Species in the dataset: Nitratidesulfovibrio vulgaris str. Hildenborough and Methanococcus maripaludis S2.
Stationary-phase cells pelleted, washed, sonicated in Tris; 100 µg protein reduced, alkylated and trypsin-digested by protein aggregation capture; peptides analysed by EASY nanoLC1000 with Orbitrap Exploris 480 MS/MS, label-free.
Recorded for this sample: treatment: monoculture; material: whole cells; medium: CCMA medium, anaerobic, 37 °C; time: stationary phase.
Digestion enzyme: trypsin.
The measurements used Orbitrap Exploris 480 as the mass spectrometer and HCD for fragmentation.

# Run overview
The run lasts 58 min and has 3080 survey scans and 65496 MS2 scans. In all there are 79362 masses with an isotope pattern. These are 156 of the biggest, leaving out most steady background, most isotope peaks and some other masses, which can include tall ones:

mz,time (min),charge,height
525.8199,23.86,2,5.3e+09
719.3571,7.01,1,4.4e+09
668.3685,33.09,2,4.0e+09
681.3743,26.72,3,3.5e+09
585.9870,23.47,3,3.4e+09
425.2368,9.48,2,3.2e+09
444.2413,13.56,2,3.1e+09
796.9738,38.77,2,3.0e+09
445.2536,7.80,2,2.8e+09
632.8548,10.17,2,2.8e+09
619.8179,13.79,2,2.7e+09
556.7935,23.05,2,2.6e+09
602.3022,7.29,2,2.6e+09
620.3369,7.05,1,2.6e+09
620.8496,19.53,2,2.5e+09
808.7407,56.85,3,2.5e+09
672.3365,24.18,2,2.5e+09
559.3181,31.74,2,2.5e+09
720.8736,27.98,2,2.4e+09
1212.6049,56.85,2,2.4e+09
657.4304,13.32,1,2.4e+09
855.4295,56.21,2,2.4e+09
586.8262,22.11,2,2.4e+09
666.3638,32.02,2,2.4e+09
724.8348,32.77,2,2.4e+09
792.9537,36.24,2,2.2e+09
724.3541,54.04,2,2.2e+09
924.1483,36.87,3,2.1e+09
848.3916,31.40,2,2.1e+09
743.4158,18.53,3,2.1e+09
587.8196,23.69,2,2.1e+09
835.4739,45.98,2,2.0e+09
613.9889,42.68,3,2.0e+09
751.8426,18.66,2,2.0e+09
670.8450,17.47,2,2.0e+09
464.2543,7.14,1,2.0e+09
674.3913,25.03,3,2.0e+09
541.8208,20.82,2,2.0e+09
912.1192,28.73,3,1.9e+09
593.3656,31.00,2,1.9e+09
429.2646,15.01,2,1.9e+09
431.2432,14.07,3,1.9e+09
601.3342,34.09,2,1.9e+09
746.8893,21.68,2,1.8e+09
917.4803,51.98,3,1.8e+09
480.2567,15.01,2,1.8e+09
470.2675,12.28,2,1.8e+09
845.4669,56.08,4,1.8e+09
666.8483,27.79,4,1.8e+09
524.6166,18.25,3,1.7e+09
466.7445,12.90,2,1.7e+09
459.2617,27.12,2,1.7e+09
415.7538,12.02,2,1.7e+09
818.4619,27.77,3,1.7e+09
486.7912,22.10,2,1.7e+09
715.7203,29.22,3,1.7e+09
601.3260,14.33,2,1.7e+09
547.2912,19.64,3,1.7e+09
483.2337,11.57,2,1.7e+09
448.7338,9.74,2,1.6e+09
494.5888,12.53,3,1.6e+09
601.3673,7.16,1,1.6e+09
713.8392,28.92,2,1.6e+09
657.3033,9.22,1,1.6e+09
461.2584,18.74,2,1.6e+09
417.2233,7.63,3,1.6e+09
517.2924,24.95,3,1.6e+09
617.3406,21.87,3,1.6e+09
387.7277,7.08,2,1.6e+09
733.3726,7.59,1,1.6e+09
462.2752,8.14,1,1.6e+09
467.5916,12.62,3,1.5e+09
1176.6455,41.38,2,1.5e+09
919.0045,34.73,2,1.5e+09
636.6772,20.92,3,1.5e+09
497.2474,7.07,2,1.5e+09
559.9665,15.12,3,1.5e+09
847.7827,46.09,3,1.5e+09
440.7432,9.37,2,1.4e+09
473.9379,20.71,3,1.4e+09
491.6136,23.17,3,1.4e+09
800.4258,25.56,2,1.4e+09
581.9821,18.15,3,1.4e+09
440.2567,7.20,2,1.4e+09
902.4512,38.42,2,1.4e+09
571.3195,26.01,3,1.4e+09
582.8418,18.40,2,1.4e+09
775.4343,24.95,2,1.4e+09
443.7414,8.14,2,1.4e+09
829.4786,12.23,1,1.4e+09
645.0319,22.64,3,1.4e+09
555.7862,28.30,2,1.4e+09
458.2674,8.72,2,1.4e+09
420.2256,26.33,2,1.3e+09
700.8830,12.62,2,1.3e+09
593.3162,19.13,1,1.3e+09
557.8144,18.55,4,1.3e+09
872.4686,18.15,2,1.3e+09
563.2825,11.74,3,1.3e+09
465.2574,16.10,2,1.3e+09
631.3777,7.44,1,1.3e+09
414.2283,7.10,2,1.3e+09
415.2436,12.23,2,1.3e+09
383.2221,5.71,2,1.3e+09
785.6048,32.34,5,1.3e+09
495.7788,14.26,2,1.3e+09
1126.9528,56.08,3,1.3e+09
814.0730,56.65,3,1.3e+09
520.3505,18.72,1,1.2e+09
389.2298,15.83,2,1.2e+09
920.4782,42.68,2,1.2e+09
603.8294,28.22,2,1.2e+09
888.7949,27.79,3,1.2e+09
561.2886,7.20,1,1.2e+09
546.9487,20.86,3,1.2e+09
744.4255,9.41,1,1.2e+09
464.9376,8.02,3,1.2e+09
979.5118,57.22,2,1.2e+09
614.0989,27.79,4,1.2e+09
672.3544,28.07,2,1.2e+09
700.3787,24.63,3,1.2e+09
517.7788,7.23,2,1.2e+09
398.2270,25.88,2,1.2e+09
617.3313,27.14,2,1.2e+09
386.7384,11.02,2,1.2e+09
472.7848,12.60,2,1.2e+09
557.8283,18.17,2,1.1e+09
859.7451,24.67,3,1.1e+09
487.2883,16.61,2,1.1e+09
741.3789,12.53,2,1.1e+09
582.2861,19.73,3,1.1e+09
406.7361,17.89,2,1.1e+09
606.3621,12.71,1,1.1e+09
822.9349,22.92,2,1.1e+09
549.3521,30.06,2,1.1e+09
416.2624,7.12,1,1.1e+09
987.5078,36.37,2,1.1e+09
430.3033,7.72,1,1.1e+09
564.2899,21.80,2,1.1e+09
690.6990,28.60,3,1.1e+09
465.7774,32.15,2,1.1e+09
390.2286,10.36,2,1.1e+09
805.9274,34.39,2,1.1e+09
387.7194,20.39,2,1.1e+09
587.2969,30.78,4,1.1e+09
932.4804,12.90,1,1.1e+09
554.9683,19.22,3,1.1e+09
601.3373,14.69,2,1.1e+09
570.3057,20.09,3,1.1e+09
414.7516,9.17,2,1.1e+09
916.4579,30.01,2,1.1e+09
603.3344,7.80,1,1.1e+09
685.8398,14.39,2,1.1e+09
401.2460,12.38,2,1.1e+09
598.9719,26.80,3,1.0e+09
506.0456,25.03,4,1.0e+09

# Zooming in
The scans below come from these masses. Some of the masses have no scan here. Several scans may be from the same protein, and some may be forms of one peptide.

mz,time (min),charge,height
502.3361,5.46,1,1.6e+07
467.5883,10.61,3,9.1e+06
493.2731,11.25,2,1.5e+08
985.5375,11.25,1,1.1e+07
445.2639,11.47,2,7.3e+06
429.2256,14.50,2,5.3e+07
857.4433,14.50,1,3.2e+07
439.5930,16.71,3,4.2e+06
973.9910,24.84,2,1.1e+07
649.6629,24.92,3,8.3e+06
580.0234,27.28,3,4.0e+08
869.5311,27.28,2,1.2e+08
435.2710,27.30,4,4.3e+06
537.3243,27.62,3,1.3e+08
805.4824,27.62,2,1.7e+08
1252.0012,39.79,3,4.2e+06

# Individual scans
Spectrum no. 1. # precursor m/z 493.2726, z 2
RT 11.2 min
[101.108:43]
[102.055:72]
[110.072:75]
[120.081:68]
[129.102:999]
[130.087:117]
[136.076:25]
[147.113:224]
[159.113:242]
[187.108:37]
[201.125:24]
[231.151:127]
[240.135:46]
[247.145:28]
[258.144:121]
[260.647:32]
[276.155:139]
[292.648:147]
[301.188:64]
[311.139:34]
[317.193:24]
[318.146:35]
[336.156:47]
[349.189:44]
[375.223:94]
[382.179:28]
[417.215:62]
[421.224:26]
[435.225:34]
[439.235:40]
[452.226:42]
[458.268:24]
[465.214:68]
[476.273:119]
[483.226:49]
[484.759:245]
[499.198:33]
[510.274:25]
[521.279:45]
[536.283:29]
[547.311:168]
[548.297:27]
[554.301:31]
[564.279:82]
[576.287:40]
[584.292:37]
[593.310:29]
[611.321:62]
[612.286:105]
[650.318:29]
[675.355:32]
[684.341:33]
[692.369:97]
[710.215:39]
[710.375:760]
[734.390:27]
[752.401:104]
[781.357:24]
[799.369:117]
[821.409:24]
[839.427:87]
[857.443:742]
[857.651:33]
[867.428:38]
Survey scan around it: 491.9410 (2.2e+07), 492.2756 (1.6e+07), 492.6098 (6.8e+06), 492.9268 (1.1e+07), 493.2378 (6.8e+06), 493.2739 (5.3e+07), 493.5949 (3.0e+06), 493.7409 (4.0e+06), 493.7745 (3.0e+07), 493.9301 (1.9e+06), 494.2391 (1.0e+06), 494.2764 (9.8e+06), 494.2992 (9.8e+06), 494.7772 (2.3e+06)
Peptide call: KFYATVEK (firm, 99%)
Protein: Conserved hypothetical archaeal protein (MMP1637, Q6LWR9)
Assignments:
m/z 101.11: a1+
m/z 102.06: immonium E
m/z 120.08: immonium F
m/z 129.10: y1-H2O+
m/z 130.09: y1-NH3+
m/z 136.08: immonium Y
m/z 147.11: y1+
m/z 201.13: int(TV)
m/z 258.14: y2-H2O+
m/z 276.16: y2+
m/z 311.14: int(FY)
m/z 318.15: int(YAT-H2O)
m/z 336.16: int(YAT)
m/z 375.22: y3+
m/z 382.18: int(FYA)
m/z 421.22: b3-H2O+
m/z 435.23: int(YATV)
m/z 439.24: b3+
m/z 458.27: y4-H2O+
m/z 476.27: y4+
m/z 483.23: int(FYAT)
m/z 484.76: parent-NH3++
m/z 510.27: b4+
m/z 547.31: y5+
m/z 593.31: b5-H2O+
m/z 611.32: b5+
m/z 692.37: b6-H2O+
m/z 821.41: b7-H2O+
m/z 839.43: b7+
m/z 857.44: y7+

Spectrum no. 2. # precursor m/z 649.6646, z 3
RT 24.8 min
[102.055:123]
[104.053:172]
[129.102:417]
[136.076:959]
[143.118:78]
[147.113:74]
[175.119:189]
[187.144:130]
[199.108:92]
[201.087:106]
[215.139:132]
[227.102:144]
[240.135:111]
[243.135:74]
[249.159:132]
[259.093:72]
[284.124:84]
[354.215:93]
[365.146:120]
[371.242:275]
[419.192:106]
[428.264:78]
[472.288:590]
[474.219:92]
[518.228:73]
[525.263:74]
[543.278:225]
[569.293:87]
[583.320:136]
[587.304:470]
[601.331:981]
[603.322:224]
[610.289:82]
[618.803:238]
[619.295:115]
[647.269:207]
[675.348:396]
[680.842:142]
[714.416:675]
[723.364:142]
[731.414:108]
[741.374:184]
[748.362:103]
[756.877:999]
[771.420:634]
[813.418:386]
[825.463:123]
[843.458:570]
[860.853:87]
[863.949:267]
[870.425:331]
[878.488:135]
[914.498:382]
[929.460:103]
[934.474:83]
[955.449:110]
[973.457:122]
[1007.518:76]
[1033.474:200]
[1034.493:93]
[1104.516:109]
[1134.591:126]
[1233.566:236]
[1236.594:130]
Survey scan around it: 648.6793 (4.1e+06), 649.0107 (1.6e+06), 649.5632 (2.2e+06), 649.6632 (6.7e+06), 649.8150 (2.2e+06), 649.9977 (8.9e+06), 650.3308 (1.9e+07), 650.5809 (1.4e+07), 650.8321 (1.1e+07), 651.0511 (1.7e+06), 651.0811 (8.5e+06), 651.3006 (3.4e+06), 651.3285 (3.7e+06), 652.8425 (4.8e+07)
Peptide call: SKEEIPEGYAEIETPVR (firm, 99%)
Protein: Conserved hypothetical archaeal protein (MMP1637, Q6LWR9)
Assignments:
m/z 102.06: immonium E
m/z 136.08: immonium Y
m/z 175.12: y1+
m/z 199.11: b2-NH3+
m/z 201.09: int(AE)
m/z 215.14: int(EI-CO)
m/z 227.10: int(PE)
m/z 243.14: int(EI)
m/z 259.09: int(EE)
m/z 284.12: int(PEG)
m/z 354.22: y3-NH3+
m/z 371.24: y3+
m/z 472.29: y4+
m/z 474.22: b4+
m/z 518.23: int(PEGYA)
m/z 569.29: b5-H2O+
m/z 583.32: y5-H2O+
m/z 587.30: b5+
m/z 601.33: y5+
m/z 647.27: int(PEGYAE)
m/z 680.84: y12++
m/z 714.42: y6+
m/z 843.46: y7+
m/z 870.43: b8+
m/z 914.50: y8+
m/z 1104.52: b10+
m/z 1134.59: y10+
m/z 1233.57: b11+
Another precursor seems to contribute: KEPSTPTMTIYLNDEFKGNREK, 4+, precursor 650.33. Ions: y1+ 147.11, b5+ 543.28, y5+ 603.32, y6+ 731.41, b7+ 741.37, y7+ 878.49, y10+ 1236.59

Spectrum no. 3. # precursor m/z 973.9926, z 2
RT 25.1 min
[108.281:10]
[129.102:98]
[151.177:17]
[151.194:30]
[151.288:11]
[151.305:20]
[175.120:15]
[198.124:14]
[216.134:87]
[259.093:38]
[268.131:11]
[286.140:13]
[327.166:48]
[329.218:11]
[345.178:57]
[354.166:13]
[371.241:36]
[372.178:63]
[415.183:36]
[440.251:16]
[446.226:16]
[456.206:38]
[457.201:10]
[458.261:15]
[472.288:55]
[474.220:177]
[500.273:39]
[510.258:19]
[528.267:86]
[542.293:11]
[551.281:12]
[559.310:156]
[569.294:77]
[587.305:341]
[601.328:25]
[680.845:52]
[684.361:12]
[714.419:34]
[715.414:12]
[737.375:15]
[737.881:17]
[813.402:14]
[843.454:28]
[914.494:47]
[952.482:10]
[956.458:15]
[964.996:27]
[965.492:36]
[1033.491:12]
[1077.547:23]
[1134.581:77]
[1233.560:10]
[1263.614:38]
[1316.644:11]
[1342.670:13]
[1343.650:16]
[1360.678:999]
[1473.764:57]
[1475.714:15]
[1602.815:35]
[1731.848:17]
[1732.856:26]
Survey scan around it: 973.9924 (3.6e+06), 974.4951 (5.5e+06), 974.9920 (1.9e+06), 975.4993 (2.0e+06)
Same neutral mass as scan 2, at another charge and at about the same time. Recurring here: that scan's y3+, y4+, y5+, y6+, y7+, y8+, y10+ and y12++.
Peptide call: SKEEIPEGYAEIETPVR (firm, 99%)
Protein: Conserved hypothetical archaeal protein (MMP1637, Q6LWR9)
Assignments:
m/z 175.12: y1+
m/z 198.12: b2-H2O+
m/z 216.13: b2+
m/z 259.09: int(EE)
m/z 327.17: b3-H2O+
m/z 345.18: b3+
m/z 354.17: int(EEI-H2O)
m/z 371.24: y3+
m/z 372.18: int(EEI)
m/z 446.23: a4+
m/z 456.21: b4-H2O+
m/z 457.20: b4-NH3+
m/z 472.29: y4+
m/z 474.22: b4+
m/z 500.27: int(KEEI)
m/z 559.31: a5+
m/z 569.29: b5-H2O+
m/z 587.31: b5+
m/z 601.33: y5+
m/z 680.85: y12++
m/z 684.36: b6+
m/z 714.42: y6+
m/z 737.38: y13++
m/z 737.88: y13++ M+1
m/z 813.40: b7+
m/z 843.45: y7+
m/z 914.49: y8+
m/z 965.00: parent-H2O++
m/z 965.49: parent-NH3++
m/z 1033.49: b9+
m/z 1077.55: y9+
m/z 1134.58: y10+
m/z 1233.56: b11+
m/z 1263.61: y11+
m/z 1342.67: y12-H2O+
m/z 1343.65: y12-NH3+
m/z 1360.68: y12+
m/z 1473.76: y13+
m/z 1475.71: b13+
m/z 1602.82: y14+
m/z 1731.85: y15+
m/z 1732.86: y15+ M+1

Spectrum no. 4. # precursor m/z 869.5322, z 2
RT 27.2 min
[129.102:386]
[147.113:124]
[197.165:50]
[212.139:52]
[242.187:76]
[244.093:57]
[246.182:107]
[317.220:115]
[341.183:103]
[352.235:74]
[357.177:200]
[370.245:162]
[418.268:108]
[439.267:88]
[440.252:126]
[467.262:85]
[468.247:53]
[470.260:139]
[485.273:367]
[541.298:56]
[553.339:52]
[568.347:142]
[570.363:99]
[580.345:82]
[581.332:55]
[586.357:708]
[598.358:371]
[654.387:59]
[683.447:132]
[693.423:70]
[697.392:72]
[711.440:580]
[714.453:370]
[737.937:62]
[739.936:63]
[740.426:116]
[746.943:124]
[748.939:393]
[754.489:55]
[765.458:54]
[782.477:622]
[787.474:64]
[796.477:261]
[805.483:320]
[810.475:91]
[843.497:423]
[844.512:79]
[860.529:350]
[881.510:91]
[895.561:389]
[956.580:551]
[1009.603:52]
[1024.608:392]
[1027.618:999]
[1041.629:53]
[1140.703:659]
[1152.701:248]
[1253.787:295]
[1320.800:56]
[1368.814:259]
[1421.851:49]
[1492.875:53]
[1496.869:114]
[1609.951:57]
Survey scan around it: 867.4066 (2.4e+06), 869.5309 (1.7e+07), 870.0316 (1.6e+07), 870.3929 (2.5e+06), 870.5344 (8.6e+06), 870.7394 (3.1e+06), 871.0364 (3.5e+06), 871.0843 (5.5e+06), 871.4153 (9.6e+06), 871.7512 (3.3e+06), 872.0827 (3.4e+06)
Peptide call: KLQDLLALEKPATAVK (firm, 99%)
Protein: Conserved hypothetical archaeal protein (MMP1637, Q6LWR9)
Assignments:
m/z 129.10: y1-H2O+
m/z 147.11: y1+
m/z 242.19: b2+
m/z 244.09: int(QD)
m/z 246.18: y2+
m/z 317.22: y3+
m/z 341.18: int(PATA)
m/z 352.24: b3-H2O+
m/z 357.18: int(LQD)
m/z 370.25: b3+
m/z 418.27: y4+
m/z 440.25: int(PATAV)
m/z 467.26: b4-H2O+
m/z 468.25: b4-NH3+
m/z 470.26: int(LQDL)
m/z 485.27: b4+
m/z 568.35: y6-H2O+
m/z 570.36: a5+
m/z 580.35: b5-H2O+
m/z 581.33: b5-NH3+
m/z 586.36: y6+
m/z 598.36: b5+
m/z 683.45: a6+
m/z 711.44: b6+
m/z 714.45: y7+
m/z 737.94: b14-H2O++
m/z 739.94: y14-H2O++
m/z 740.43: y14-NH3++
m/z 746.94: b14++
m/z 748.94: y14++
m/z 754.49: a7+
m/z 765.46: b7-NH3+
m/z 782.48: b7+
m/z 787.47: b15-H2O++
m/z 796.48: b15++
m/z 805.48: y15++
m/z 843.50: y8+
m/z 860.53: parent-H2O++
m/z 895.56: b8+
m/z 956.58: y9+
m/z 1009.60: y10-H2O+
m/z 1024.61: b9+
m/z 1027.62: y10+
m/z 1140.70: y11+
m/z 1152.70: b10+
m/z 1253.79: y12+
m/z 1320.80: b12+
m/z 1368.81: y13+
m/z 1421.85: b13+
m/z 1492.88: b14+
m/z 1496.87: y14+
m/z 1609.95: y15+

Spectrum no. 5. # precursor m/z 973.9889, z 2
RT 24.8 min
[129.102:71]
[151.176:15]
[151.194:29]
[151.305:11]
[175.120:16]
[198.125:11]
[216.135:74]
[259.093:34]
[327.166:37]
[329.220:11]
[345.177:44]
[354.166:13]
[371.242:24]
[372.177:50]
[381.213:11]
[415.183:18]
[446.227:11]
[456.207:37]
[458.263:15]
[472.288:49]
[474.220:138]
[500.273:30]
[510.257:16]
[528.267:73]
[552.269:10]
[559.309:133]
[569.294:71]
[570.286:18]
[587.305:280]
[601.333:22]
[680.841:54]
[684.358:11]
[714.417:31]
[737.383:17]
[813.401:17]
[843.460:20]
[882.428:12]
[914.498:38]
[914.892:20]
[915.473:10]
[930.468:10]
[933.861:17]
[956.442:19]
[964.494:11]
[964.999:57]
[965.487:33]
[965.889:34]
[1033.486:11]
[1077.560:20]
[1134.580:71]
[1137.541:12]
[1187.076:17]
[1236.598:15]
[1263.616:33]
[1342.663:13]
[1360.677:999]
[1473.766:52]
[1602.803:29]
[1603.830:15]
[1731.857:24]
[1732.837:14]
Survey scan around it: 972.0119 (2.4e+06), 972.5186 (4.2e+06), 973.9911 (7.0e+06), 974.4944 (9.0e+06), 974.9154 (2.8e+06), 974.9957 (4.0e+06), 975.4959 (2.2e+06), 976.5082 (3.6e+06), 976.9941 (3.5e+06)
The same precursor as scan 3 and at about the same time. Shared peaks include that scan's y10+, y11+, y12+, y12++, y13+, y13++, y14+ and y15+.
Peptide call: SKEEIPEGYAEIETPVR (firm, 99%)
Protein: Conserved hypothetical archaeal protein (MMP1637, Q6LWR9)
Assignments:
m/z 175.12: y1+
m/z 198.13: b2-H2O+
m/z 216.14: b2+
m/z 259.09: int(EE)
m/z 327.17: b3-H2O+
m/z 345.18: b3+
m/z 354.17: int(EEI-H2O)
m/z 371.24: y3+
m/z 372.18: int(EEI)
m/z 446.23: a4+
m/z 456.21: b4-H2O+
m/z 472.29: y4+
m/z 474.22: b4+
m/z 500.27: int(KEEI)
m/z 559.31: a5+
m/z 569.29: b5-H2O+
m/z 587.31: b5+
m/z 601.33: y5+
m/z 680.84: y12++
m/z 684.36: b6+
m/z 714.42: y6+
m/z 737.38: y13++
m/z 813.40: b7+
m/z 843.46: y7+
m/z 914.50: y8+
m/z 930.47: y16++
m/z 965.49: parent-NH3++
m/z 1033.49: b9+
m/z 1077.56: y9+
m/z 1134.58: y10+
m/z 1263.62: y11+
m/z 1342.66: y12-H2O+
m/z 1360.68: y12+
m/z 1473.77: y13+
m/z 1602.80: y14+
m/z 1731.86: y15+

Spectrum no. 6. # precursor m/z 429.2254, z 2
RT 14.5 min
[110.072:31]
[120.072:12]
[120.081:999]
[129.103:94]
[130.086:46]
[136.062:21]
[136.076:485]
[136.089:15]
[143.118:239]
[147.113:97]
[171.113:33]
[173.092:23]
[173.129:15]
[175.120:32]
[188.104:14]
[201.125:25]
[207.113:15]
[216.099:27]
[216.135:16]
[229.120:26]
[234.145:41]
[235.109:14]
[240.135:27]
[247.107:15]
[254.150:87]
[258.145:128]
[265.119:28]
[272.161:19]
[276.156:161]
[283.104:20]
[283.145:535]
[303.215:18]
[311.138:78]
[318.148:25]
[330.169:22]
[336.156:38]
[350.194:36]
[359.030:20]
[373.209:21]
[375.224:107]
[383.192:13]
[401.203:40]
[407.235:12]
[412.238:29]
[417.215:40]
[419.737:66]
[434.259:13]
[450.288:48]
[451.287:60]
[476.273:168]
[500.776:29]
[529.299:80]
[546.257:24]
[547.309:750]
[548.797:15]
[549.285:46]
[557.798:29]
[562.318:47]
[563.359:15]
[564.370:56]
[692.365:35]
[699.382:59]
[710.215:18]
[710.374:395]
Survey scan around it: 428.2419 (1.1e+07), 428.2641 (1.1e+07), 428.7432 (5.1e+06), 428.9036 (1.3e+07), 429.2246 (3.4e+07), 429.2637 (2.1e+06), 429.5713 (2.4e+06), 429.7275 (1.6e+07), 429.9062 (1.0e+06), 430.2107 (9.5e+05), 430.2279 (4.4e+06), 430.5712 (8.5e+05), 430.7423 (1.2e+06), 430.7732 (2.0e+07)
Relative to scan 1, this peptide measures about 128.09 Da lighter. The peaks in common include scan 1's y1+, y2+, y3+, y4+ and y5+. Shifted by that mass: scan 1's b3+ to 311.14 (b2+ here).
Peptide call: FYATVEK (firm, 99%)
Protein: Conserved hypothetical archaeal protein (MMP1637, Q6LWR9)
Assignments:
m/z 120.08: immonium F
m/z 129.10: y1-H2O+
m/z 130.09: y1-NH3+
m/z 136.08: immonium Y
m/z 147.11: y1+
m/z 173.09: int(AT)
m/z 173.13: int(TV-CO)
m/z 201.13: int(TV)
m/z 207.11: int(YA-CO)
m/z 229.12: int(VE)
m/z 235.11: int(YA)
m/z 254.15: int(ATV-H2O)
m/z 258.15: y2-H2O+
m/z 272.16: int(ATV)
m/z 276.16: y2+
m/z 283.15: a2+
m/z 311.14: b2+
m/z 330.17: int(TVE)
m/z 336.16: int(YAT)
m/z 375.22: y3+
m/z 401.20: int(ATVE)
m/z 476.27: y4+
m/z 529.30: y5-H2O+
m/z 547.31: y5+
m/z 692.37: y6-H2O+
m/z 710.37: y6+

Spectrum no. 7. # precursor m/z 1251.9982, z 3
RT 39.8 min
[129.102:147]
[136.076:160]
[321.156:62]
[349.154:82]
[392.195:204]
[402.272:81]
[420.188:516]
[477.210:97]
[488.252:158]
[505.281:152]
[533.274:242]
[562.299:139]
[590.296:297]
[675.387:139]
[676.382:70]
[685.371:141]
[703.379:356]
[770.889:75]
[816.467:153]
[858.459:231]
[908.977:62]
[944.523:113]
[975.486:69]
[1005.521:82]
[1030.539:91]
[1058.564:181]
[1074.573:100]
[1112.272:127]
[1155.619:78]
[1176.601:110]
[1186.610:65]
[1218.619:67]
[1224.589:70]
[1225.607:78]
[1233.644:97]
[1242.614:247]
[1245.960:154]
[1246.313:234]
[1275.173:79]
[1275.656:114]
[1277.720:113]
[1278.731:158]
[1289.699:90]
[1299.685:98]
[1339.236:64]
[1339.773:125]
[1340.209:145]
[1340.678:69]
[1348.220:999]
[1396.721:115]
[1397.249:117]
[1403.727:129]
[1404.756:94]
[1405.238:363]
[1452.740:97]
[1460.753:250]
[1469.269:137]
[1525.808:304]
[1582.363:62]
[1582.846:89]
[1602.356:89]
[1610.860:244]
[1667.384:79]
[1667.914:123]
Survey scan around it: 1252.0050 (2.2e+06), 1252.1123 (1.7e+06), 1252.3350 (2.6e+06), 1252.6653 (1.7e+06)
Peptide call: GGAYAIGILQNPPEALKSGVLYHNLGNFPTEEAAIK with an M+1 precursor (firm, 99%)
Protein: Conserved hypothetical archaeal protein (MMP1637, Q6LWR9)
Assignments:
m/z 129.10: y1-H2O+
m/z 136.08: immonium Y
m/z 321.16: a4+
m/z 349.15: b4+
m/z 392.20: a5+
m/z 402.27: y4+
m/z 420.19: b5+
m/z 505.28: a6+
m/z 533.27: b6+
m/z 562.30: a7+
m/z 590.30: b7+
m/z 675.39: a8+
m/z 685.37: b8-H2O+
m/z 703.38: b8+
m/z 770.89: y14++
m/z 816.47: b9+
m/z 858.46: y8+
m/z 908.98: y16++
m/z 944.52: b10+
m/z 1005.52: y9+
m/z 1030.54: y19++
m/z 1058.56: b11+
m/z 1155.62: b12+
m/z 1176.60: y11+
m/z 1289.70: y12+
m/z 1299.69: y24++
m/z 1348.22: y25++
m/z 1396.72: y26-NH3++
m/z 1403.73: y13+
m/z 1405.24: y26++
m/z 1452.74: b15+
m/z 1460.75: y27-NH3++
m/z 1469.27: y27++
m/z 1525.81: y28++
m/z 1582.36: y29++
m/z 1602.36: y30-NH3++
m/z 1610.86: y30++
m/z 1667.38: y31++

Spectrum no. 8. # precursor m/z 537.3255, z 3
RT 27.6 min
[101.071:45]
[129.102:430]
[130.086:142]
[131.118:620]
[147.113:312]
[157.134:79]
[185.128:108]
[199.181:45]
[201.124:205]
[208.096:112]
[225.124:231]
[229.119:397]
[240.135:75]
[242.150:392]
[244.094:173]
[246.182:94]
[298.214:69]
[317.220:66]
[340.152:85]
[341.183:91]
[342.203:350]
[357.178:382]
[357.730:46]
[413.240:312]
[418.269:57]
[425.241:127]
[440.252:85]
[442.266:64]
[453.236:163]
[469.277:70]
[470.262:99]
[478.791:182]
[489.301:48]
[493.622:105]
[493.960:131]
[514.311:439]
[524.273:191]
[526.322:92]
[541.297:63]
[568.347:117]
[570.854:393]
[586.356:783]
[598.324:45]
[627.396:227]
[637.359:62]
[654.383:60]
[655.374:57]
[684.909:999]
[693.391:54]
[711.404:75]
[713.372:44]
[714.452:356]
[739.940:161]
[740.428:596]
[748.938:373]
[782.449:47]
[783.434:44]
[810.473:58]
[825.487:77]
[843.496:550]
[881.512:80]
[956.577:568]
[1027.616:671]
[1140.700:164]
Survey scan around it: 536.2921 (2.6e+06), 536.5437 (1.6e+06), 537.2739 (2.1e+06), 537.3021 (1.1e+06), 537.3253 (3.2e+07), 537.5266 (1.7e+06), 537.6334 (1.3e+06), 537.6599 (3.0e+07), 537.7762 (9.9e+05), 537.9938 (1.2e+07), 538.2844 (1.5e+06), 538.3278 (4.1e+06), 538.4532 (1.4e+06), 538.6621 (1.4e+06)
Compared with scan 4, this peptide measures about 128.10 Da lighter. The peaks in common include that scan's y4+, y6+, y7+, y8+, y9+, y10+, y11+ and y14++. Shifted by that mass: scan 4's b3+ to 242.15 (b2+ here), b4+ to 357.18 (b3+ here), b5+ to 470.26 (b4+ here), b7+ to 654.38 (b6+ here).
Peptide call: LQDLLALEKPATAVK (firm, 99%)
Protein: Conserved hypothetical archaeal protein (MMP1637, Q6LWR9)
Assignments:
m/z 101.07: immonium Q
m/z 129.10: y1-H2O+
m/z 130.09: y1-NH3+
m/z 147.11: y1+
m/z 157.13: int(LA-CO)
m/z 185.13: int(LA)
m/z 201.12: y4-NH3++
m/z 225.12: b2-NH3+
m/z 229.12: int(DL)
m/z 242.15: b2+
m/z 244.09: int(QD)
m/z 246.18: y2+
m/z 298.21: int(LLA)
m/z 317.22: y3+
m/z 340.15: b3-NH3+
m/z 341.18: int(PATA)
m/z 342.20: int(DLL)
m/z 357.18: b3+
m/z 357.73: y7++
m/z 413.24: int(DLLA)
m/z 418.27: y4+
m/z 440.25: int(PATAV)
m/z 442.27: a4+
m/z 453.24: b4-NH3+
m/z 470.26: b4+
m/z 478.79: y9++
m/z 489.30: y5+
m/z 514.31: y10++
m/z 568.35: y6-H2O+
m/z 570.85: y11++
m/z 586.36: y6+
m/z 627.40: y12++
m/z 637.36: b6-NH3+
m/z 654.38: b6+
m/z 684.91: y13++
m/z 714.45: y7+
m/z 739.94: y14-H2O++
m/z 740.43: y14-NH3++
m/z 748.94: y14++
m/z 825.49: y8-H2O+
m/z 843.50: y8+
m/z 956.58: y9+
m/z 1027.62: y10+
m/z 1140.70: y11+

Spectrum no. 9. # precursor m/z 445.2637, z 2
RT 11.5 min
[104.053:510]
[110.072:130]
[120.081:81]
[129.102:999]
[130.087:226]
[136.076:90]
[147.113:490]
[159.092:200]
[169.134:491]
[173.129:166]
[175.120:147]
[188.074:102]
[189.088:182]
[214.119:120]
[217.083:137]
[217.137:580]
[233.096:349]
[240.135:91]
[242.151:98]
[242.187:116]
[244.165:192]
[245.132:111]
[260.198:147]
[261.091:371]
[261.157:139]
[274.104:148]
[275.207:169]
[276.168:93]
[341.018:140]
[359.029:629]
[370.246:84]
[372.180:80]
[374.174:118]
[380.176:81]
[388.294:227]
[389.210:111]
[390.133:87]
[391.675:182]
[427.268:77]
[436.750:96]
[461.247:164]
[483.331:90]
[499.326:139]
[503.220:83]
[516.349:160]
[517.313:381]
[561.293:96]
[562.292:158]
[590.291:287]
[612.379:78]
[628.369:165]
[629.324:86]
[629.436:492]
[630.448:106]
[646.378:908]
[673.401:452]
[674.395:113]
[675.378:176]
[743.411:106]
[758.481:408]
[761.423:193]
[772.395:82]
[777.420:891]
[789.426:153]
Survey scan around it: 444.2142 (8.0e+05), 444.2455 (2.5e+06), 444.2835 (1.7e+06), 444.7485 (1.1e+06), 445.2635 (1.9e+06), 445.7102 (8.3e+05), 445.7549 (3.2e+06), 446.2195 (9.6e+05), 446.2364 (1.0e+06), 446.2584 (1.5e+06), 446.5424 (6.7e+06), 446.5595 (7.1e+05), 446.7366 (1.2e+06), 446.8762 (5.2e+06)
Peptide call: MEIQKIK (good, 95%)
Protein: Conserved hypothetical archaeal protein (MMP1637, Q6LWR9)
Assignments:
m/z 104.05: immonium M
m/z 129.10: y1-H2O+
m/z 130.09: y1-NH3+
m/z 147.11: y1+
m/z 233.10: a2+
m/z 242.19: y2-H2O+
m/z 260.20: y2+
m/z 261.09: b2+
m/z 370.25: int(IQK)
m/z 374.17: b3+
m/z 388.29: y3+
m/z 436.75: parent-NH3++
m/z 483.33: int(IQKI)
m/z 499.33: y4-NH3+
m/z 516.35: y4+
m/z 629.44: y5+
m/z 743.41: b6+
m/z 758.48: y6+

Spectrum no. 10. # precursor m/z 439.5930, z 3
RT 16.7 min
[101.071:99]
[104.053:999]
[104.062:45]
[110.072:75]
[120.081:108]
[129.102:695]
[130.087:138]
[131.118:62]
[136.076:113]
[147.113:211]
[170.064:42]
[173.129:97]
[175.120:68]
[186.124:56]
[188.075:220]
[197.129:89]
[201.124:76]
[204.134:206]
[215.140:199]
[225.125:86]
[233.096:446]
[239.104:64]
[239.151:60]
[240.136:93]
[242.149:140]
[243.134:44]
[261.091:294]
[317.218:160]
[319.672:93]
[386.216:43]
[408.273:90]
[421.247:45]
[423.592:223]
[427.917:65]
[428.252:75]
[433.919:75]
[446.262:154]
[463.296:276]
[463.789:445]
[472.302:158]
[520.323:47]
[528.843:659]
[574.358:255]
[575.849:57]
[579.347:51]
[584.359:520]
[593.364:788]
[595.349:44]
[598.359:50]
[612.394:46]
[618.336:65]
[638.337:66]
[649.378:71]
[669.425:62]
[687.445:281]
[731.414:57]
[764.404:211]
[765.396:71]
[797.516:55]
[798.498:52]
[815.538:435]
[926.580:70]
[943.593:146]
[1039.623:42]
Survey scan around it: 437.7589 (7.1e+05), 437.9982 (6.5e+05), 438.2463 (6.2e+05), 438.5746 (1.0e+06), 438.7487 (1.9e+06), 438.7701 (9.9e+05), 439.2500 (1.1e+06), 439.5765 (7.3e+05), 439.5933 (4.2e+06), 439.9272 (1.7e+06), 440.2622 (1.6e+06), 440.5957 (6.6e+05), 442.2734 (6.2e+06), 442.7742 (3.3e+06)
Relative to scan 9, this peptide measures about 427.24 Da heavier. The peaks in common include that scan's b2+ and y1+. Moved by the same mass: that scan's y2+ to 687.45 (y6+ here), y3+ to 815.54 (y7+ here), y4+ to 943.59 (y8+ here).
Peptide call: MEIQKIKELGK (firm, 99%)
Protein: Conserved hypothetical archaeal protein (MMP1637, Q6LWR9)
Assignments:
m/z 101.07: immonium Q
m/z 104.05: immonium M
m/z 129.10: y1-H2O+
m/z 130.09: y1-NH3+
m/z 147.11: y1+
m/z 186.12: y2-H2O+
m/z 204.13: y2+
m/z 215.14: int(EI-CO)
m/z 225.13: int(EI-H2O)
m/z 233.10: a2+
m/z 242.15: int(IQ)
m/z 243.13: int(EI)
m/z 261.09: b2+
m/z 317.22: y3+
m/z 408.27: y7++
m/z 428.25: y4-H2O+
m/z 433.92: parent-NH3+++
m/z 446.26: y4+
m/z 463.30: y8-H2O++
m/z 463.79: y8-NH3++
m/z 472.30: y8++
m/z 528.84: y9++
m/z 574.36: y5+
m/z 584.36: y10-H2O++
m/z 593.36: y10++
m/z 669.43: y6-H2O+
m/z 687.45: y6+
m/z 797.52: y7-H2O+
m/z 815.54: y7+
m/z 943.59: y8+

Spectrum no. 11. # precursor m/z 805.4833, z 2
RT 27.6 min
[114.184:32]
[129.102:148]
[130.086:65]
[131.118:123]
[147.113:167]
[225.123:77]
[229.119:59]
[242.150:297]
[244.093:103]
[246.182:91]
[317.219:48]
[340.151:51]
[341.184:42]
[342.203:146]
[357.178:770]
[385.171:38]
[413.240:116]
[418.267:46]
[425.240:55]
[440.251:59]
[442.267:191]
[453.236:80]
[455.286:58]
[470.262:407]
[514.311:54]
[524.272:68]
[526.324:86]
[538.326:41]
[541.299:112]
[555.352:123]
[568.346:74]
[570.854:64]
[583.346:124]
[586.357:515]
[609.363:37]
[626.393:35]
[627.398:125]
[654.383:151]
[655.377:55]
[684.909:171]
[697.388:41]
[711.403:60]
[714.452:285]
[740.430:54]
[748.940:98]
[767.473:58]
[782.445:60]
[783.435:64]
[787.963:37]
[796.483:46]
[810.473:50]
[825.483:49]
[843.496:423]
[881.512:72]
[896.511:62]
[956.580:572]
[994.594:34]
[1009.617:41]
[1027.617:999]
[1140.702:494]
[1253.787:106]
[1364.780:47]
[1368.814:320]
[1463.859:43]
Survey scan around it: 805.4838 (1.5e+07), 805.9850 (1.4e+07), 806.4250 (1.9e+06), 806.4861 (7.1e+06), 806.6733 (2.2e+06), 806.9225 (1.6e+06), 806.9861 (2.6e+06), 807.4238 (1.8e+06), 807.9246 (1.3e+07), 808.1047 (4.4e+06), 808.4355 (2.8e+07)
The same neutral mass as scan 8, in a different charge state and at about the same time. Shared peaks include scan 8's y9+, y10+, y10++, y11+, y11++, y12++, y13++ and y14++.
Peptide call: LQDLLALEKPATAVK (firm, 99%)
Protein: Conserved hypothetical archaeal protein (MMP1637, Q6LWR9)
Assignments:
m/z 129.10: y1-H2O+
m/z 130.09: y1-NH3+
m/z 147.11: y1+
m/z 225.12: b2-NH3+
m/z 229.12: int(DL)
m/z 242.15: b2+
m/z 244.09: int(QD)
m/z 246.18: y2+
m/z 317.22: y3+
m/z 340.15: b3-NH3+
m/z 341.18: int(PATA)
m/z 342.20: int(DLL)
m/z 357.18: b3+
m/z 413.24: int(DLLA)
m/z 418.27: y4+
m/z 440.25: int(PATAV)
m/z 442.27: a4+
m/z 453.24: b4-NH3+
m/z 470.26: b4+
m/z 514.31: y10++
m/z 555.35: a5+
m/z 568.35: y6-H2O+
m/z 570.85: y11++
m/z 583.35: b5+
m/z 586.36: y6+
m/z 626.39: a6+
m/z 627.40: y12++
m/z 654.38: b6+
m/z 684.91: y13++
m/z 714.45: y7+
m/z 740.43: y14-NH3++
m/z 748.94: y14++
m/z 767.47: b7+
m/z 796.48: parent-H2O++
m/z 825.48: y8-H2O+
m/z 843.50: y8+
m/z 896.51: b8+
m/z 956.58: y9+
m/z 1027.62: y10+
m/z 1140.70: y11+
m/z 1253.79: y12+
m/z 1364.78: b13+
m/z 1368.81: y13+
m/z 1463.86: b14+

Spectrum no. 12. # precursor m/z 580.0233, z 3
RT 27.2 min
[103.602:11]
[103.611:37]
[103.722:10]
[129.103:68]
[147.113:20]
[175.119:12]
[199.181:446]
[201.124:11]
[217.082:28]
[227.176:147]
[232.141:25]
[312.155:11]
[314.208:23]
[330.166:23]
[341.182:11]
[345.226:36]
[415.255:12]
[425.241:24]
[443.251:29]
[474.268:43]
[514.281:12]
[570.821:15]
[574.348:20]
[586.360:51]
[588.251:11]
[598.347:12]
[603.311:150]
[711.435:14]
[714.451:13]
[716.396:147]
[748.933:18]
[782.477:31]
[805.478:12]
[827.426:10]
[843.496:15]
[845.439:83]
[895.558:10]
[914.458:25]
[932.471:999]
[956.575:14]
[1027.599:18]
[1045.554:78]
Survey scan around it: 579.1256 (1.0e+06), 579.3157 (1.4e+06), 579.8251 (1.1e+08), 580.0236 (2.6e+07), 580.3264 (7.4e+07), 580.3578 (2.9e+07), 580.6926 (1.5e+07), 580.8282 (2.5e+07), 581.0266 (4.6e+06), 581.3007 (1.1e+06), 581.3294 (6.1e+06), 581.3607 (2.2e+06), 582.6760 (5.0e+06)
Same neutral mass as scan 4, at another charge and at about the same time. The peaks in common include that scan's y1+, y6+, y7+, y8+, y9+, y10+, y14++ and y15++.
Peptide call: KLQDLLALEKPATAVK (good, 90%)
Protein: Conserved hypothetical archaeal protein (MMP1637, Q6LWR9)
Assignments:
m/z 129.10: y1-H2O+
m/z 147.11: y1+
m/z 201.12: y4-NH3++
m/z 574.35: parent-NH3+++
m/z 586.36: y6+
m/z 598.35: b5+
m/z 711.44: b6+
m/z 714.45: y7+
m/z 748.93: y14++
m/z 782.48: b7+
m/z 805.48: y15++
m/z 843.50: y8+
m/z 895.56: b8+
m/z 956.58: y9+
m/z 1027.60: y10+
Another precursor seems to contribute: IISEIEEIGR, 2+, precursor 579.82. Ions: y1+ 175.12, b2+ 227.18, y2+ 232.14, b3+ 314.21, y3+ 345.23, b4+ 443.25, y4+ 474.27, y5+ 603.31, y6+ 716.40, y7+ 845.44, y8+ 932.47, y9+ 1045.55

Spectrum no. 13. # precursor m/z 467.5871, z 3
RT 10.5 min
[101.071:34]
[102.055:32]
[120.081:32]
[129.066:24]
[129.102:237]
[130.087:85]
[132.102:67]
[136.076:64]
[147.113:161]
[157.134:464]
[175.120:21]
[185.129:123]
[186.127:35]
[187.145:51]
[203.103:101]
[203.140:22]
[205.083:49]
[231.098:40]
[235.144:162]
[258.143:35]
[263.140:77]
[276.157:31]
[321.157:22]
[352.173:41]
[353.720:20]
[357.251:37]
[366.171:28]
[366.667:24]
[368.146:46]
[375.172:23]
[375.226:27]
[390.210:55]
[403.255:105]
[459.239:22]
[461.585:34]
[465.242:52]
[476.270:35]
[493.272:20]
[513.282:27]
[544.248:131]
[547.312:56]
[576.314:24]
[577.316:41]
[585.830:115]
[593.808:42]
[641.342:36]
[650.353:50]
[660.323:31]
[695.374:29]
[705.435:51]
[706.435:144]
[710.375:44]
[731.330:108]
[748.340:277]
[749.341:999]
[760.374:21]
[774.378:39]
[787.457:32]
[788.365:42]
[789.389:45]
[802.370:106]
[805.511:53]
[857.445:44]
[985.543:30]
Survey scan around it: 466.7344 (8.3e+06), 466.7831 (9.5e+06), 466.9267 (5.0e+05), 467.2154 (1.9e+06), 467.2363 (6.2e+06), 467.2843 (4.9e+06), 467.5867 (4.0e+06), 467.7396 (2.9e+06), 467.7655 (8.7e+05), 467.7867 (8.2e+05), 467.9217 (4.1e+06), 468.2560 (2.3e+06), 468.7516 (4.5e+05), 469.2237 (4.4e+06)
Relative to scan 1, this peptide measures about 415.21 Da heavier. The peaks in common include that scan's y1+, y2+, y3+, y4+, y5+ and y7+.
Peptide call: TEGKKFYATVEK (firm, 99%)
Protein: Conserved hypothetical archaeal protein (MMP1637, Q6LWR9)
Assignments:
m/z 102.06: immonium E
m/z 120.08: immonium F
m/z 129.10: y1-H2O+
m/z 130.09: y1-NH3+
m/z 136.08: immonium Y
m/z 147.11: y1+
m/z 203.10: a2+
m/z 231.10: b2+
m/z 258.14: y2-H2O+
m/z 276.16: y2+
m/z 375.23: y3+
m/z 461.59: parent-H2O+++
m/z 476.27: y4+
m/z 493.27: y8++
m/z 547.31: y5+
m/z 577.32: y10-NH3++
m/z 585.83: y10++
m/z 641.34: y11-H2O++
m/z 650.35: y11++
m/z 710.38: y6+
m/z 857.45: y7+
m/z 985.54: y8+

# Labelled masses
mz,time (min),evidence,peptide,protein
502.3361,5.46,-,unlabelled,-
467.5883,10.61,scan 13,TEGKKFYATVEK,Conserved hypothetical archaeal protein (Q6LWR9)
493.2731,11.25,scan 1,KFYATVEK,Conserved hypothetical archaeal protein (Q6LWR9)
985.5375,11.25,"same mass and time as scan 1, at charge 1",KFYATVEK,Conserved hypothetical archaeal protein (Q6LWR9)
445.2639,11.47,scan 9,MEIQKIK,Conserved hypothetical archaeal protein (Q6LWR9)
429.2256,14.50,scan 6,FYATVEK,Conserved hypothetical archaeal protein (Q6LWR9)
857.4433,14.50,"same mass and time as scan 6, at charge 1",FYATVEK,Conserved hypothetical archaeal protein (Q6LWR9)
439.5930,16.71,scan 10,MEIQKIKELGK,Conserved hypothetical archaeal protein (Q6LWR9)
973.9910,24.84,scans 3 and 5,SKEEIPEGYAEIETPVR,Conserved hypothetical archaeal protein (Q6LWR9)
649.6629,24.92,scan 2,SKEEIPEGYAEIETPVR,Conserved hypothetical archaeal protein (Q6LWR9)
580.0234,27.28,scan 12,KLQDLLALEKPATAVK,Conserved hypothetical archaeal protein (Q6LWR9)
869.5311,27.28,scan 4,KLQDLLALEKPATAVK,Conserved hypothetical archaeal protein (Q6LWR9)
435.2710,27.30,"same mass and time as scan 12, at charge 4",KLQDLLALEKPATAVK,Conserved hypothetical archaeal protein (Q6LWR9)
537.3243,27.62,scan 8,LQDLLALEKPATAVK,Conserved hypothetical archaeal protein (Q6LWR9)
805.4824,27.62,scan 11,LQDLLALEKPATAVK,Conserved hypothetical archaeal protein (Q6LWR9)
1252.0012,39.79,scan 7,GGAYAIGILQNPPEALKSGVLYHNLGNFPTEEAAIK with an M+1 precursor,Conserved hypothetical archaeal protein (Q6LWR9)

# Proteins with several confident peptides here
- Scans 1, 2, 3, 4, 5, 6, 7, 8, 9, 10, 11, 12 and 13: 9 peptides of Conserved hypothetical archaeal protein (MMP1637, Q6LWR9). These scans cover residues 1-27, 31-47, 57-68 and 73-108 of its 230 residues.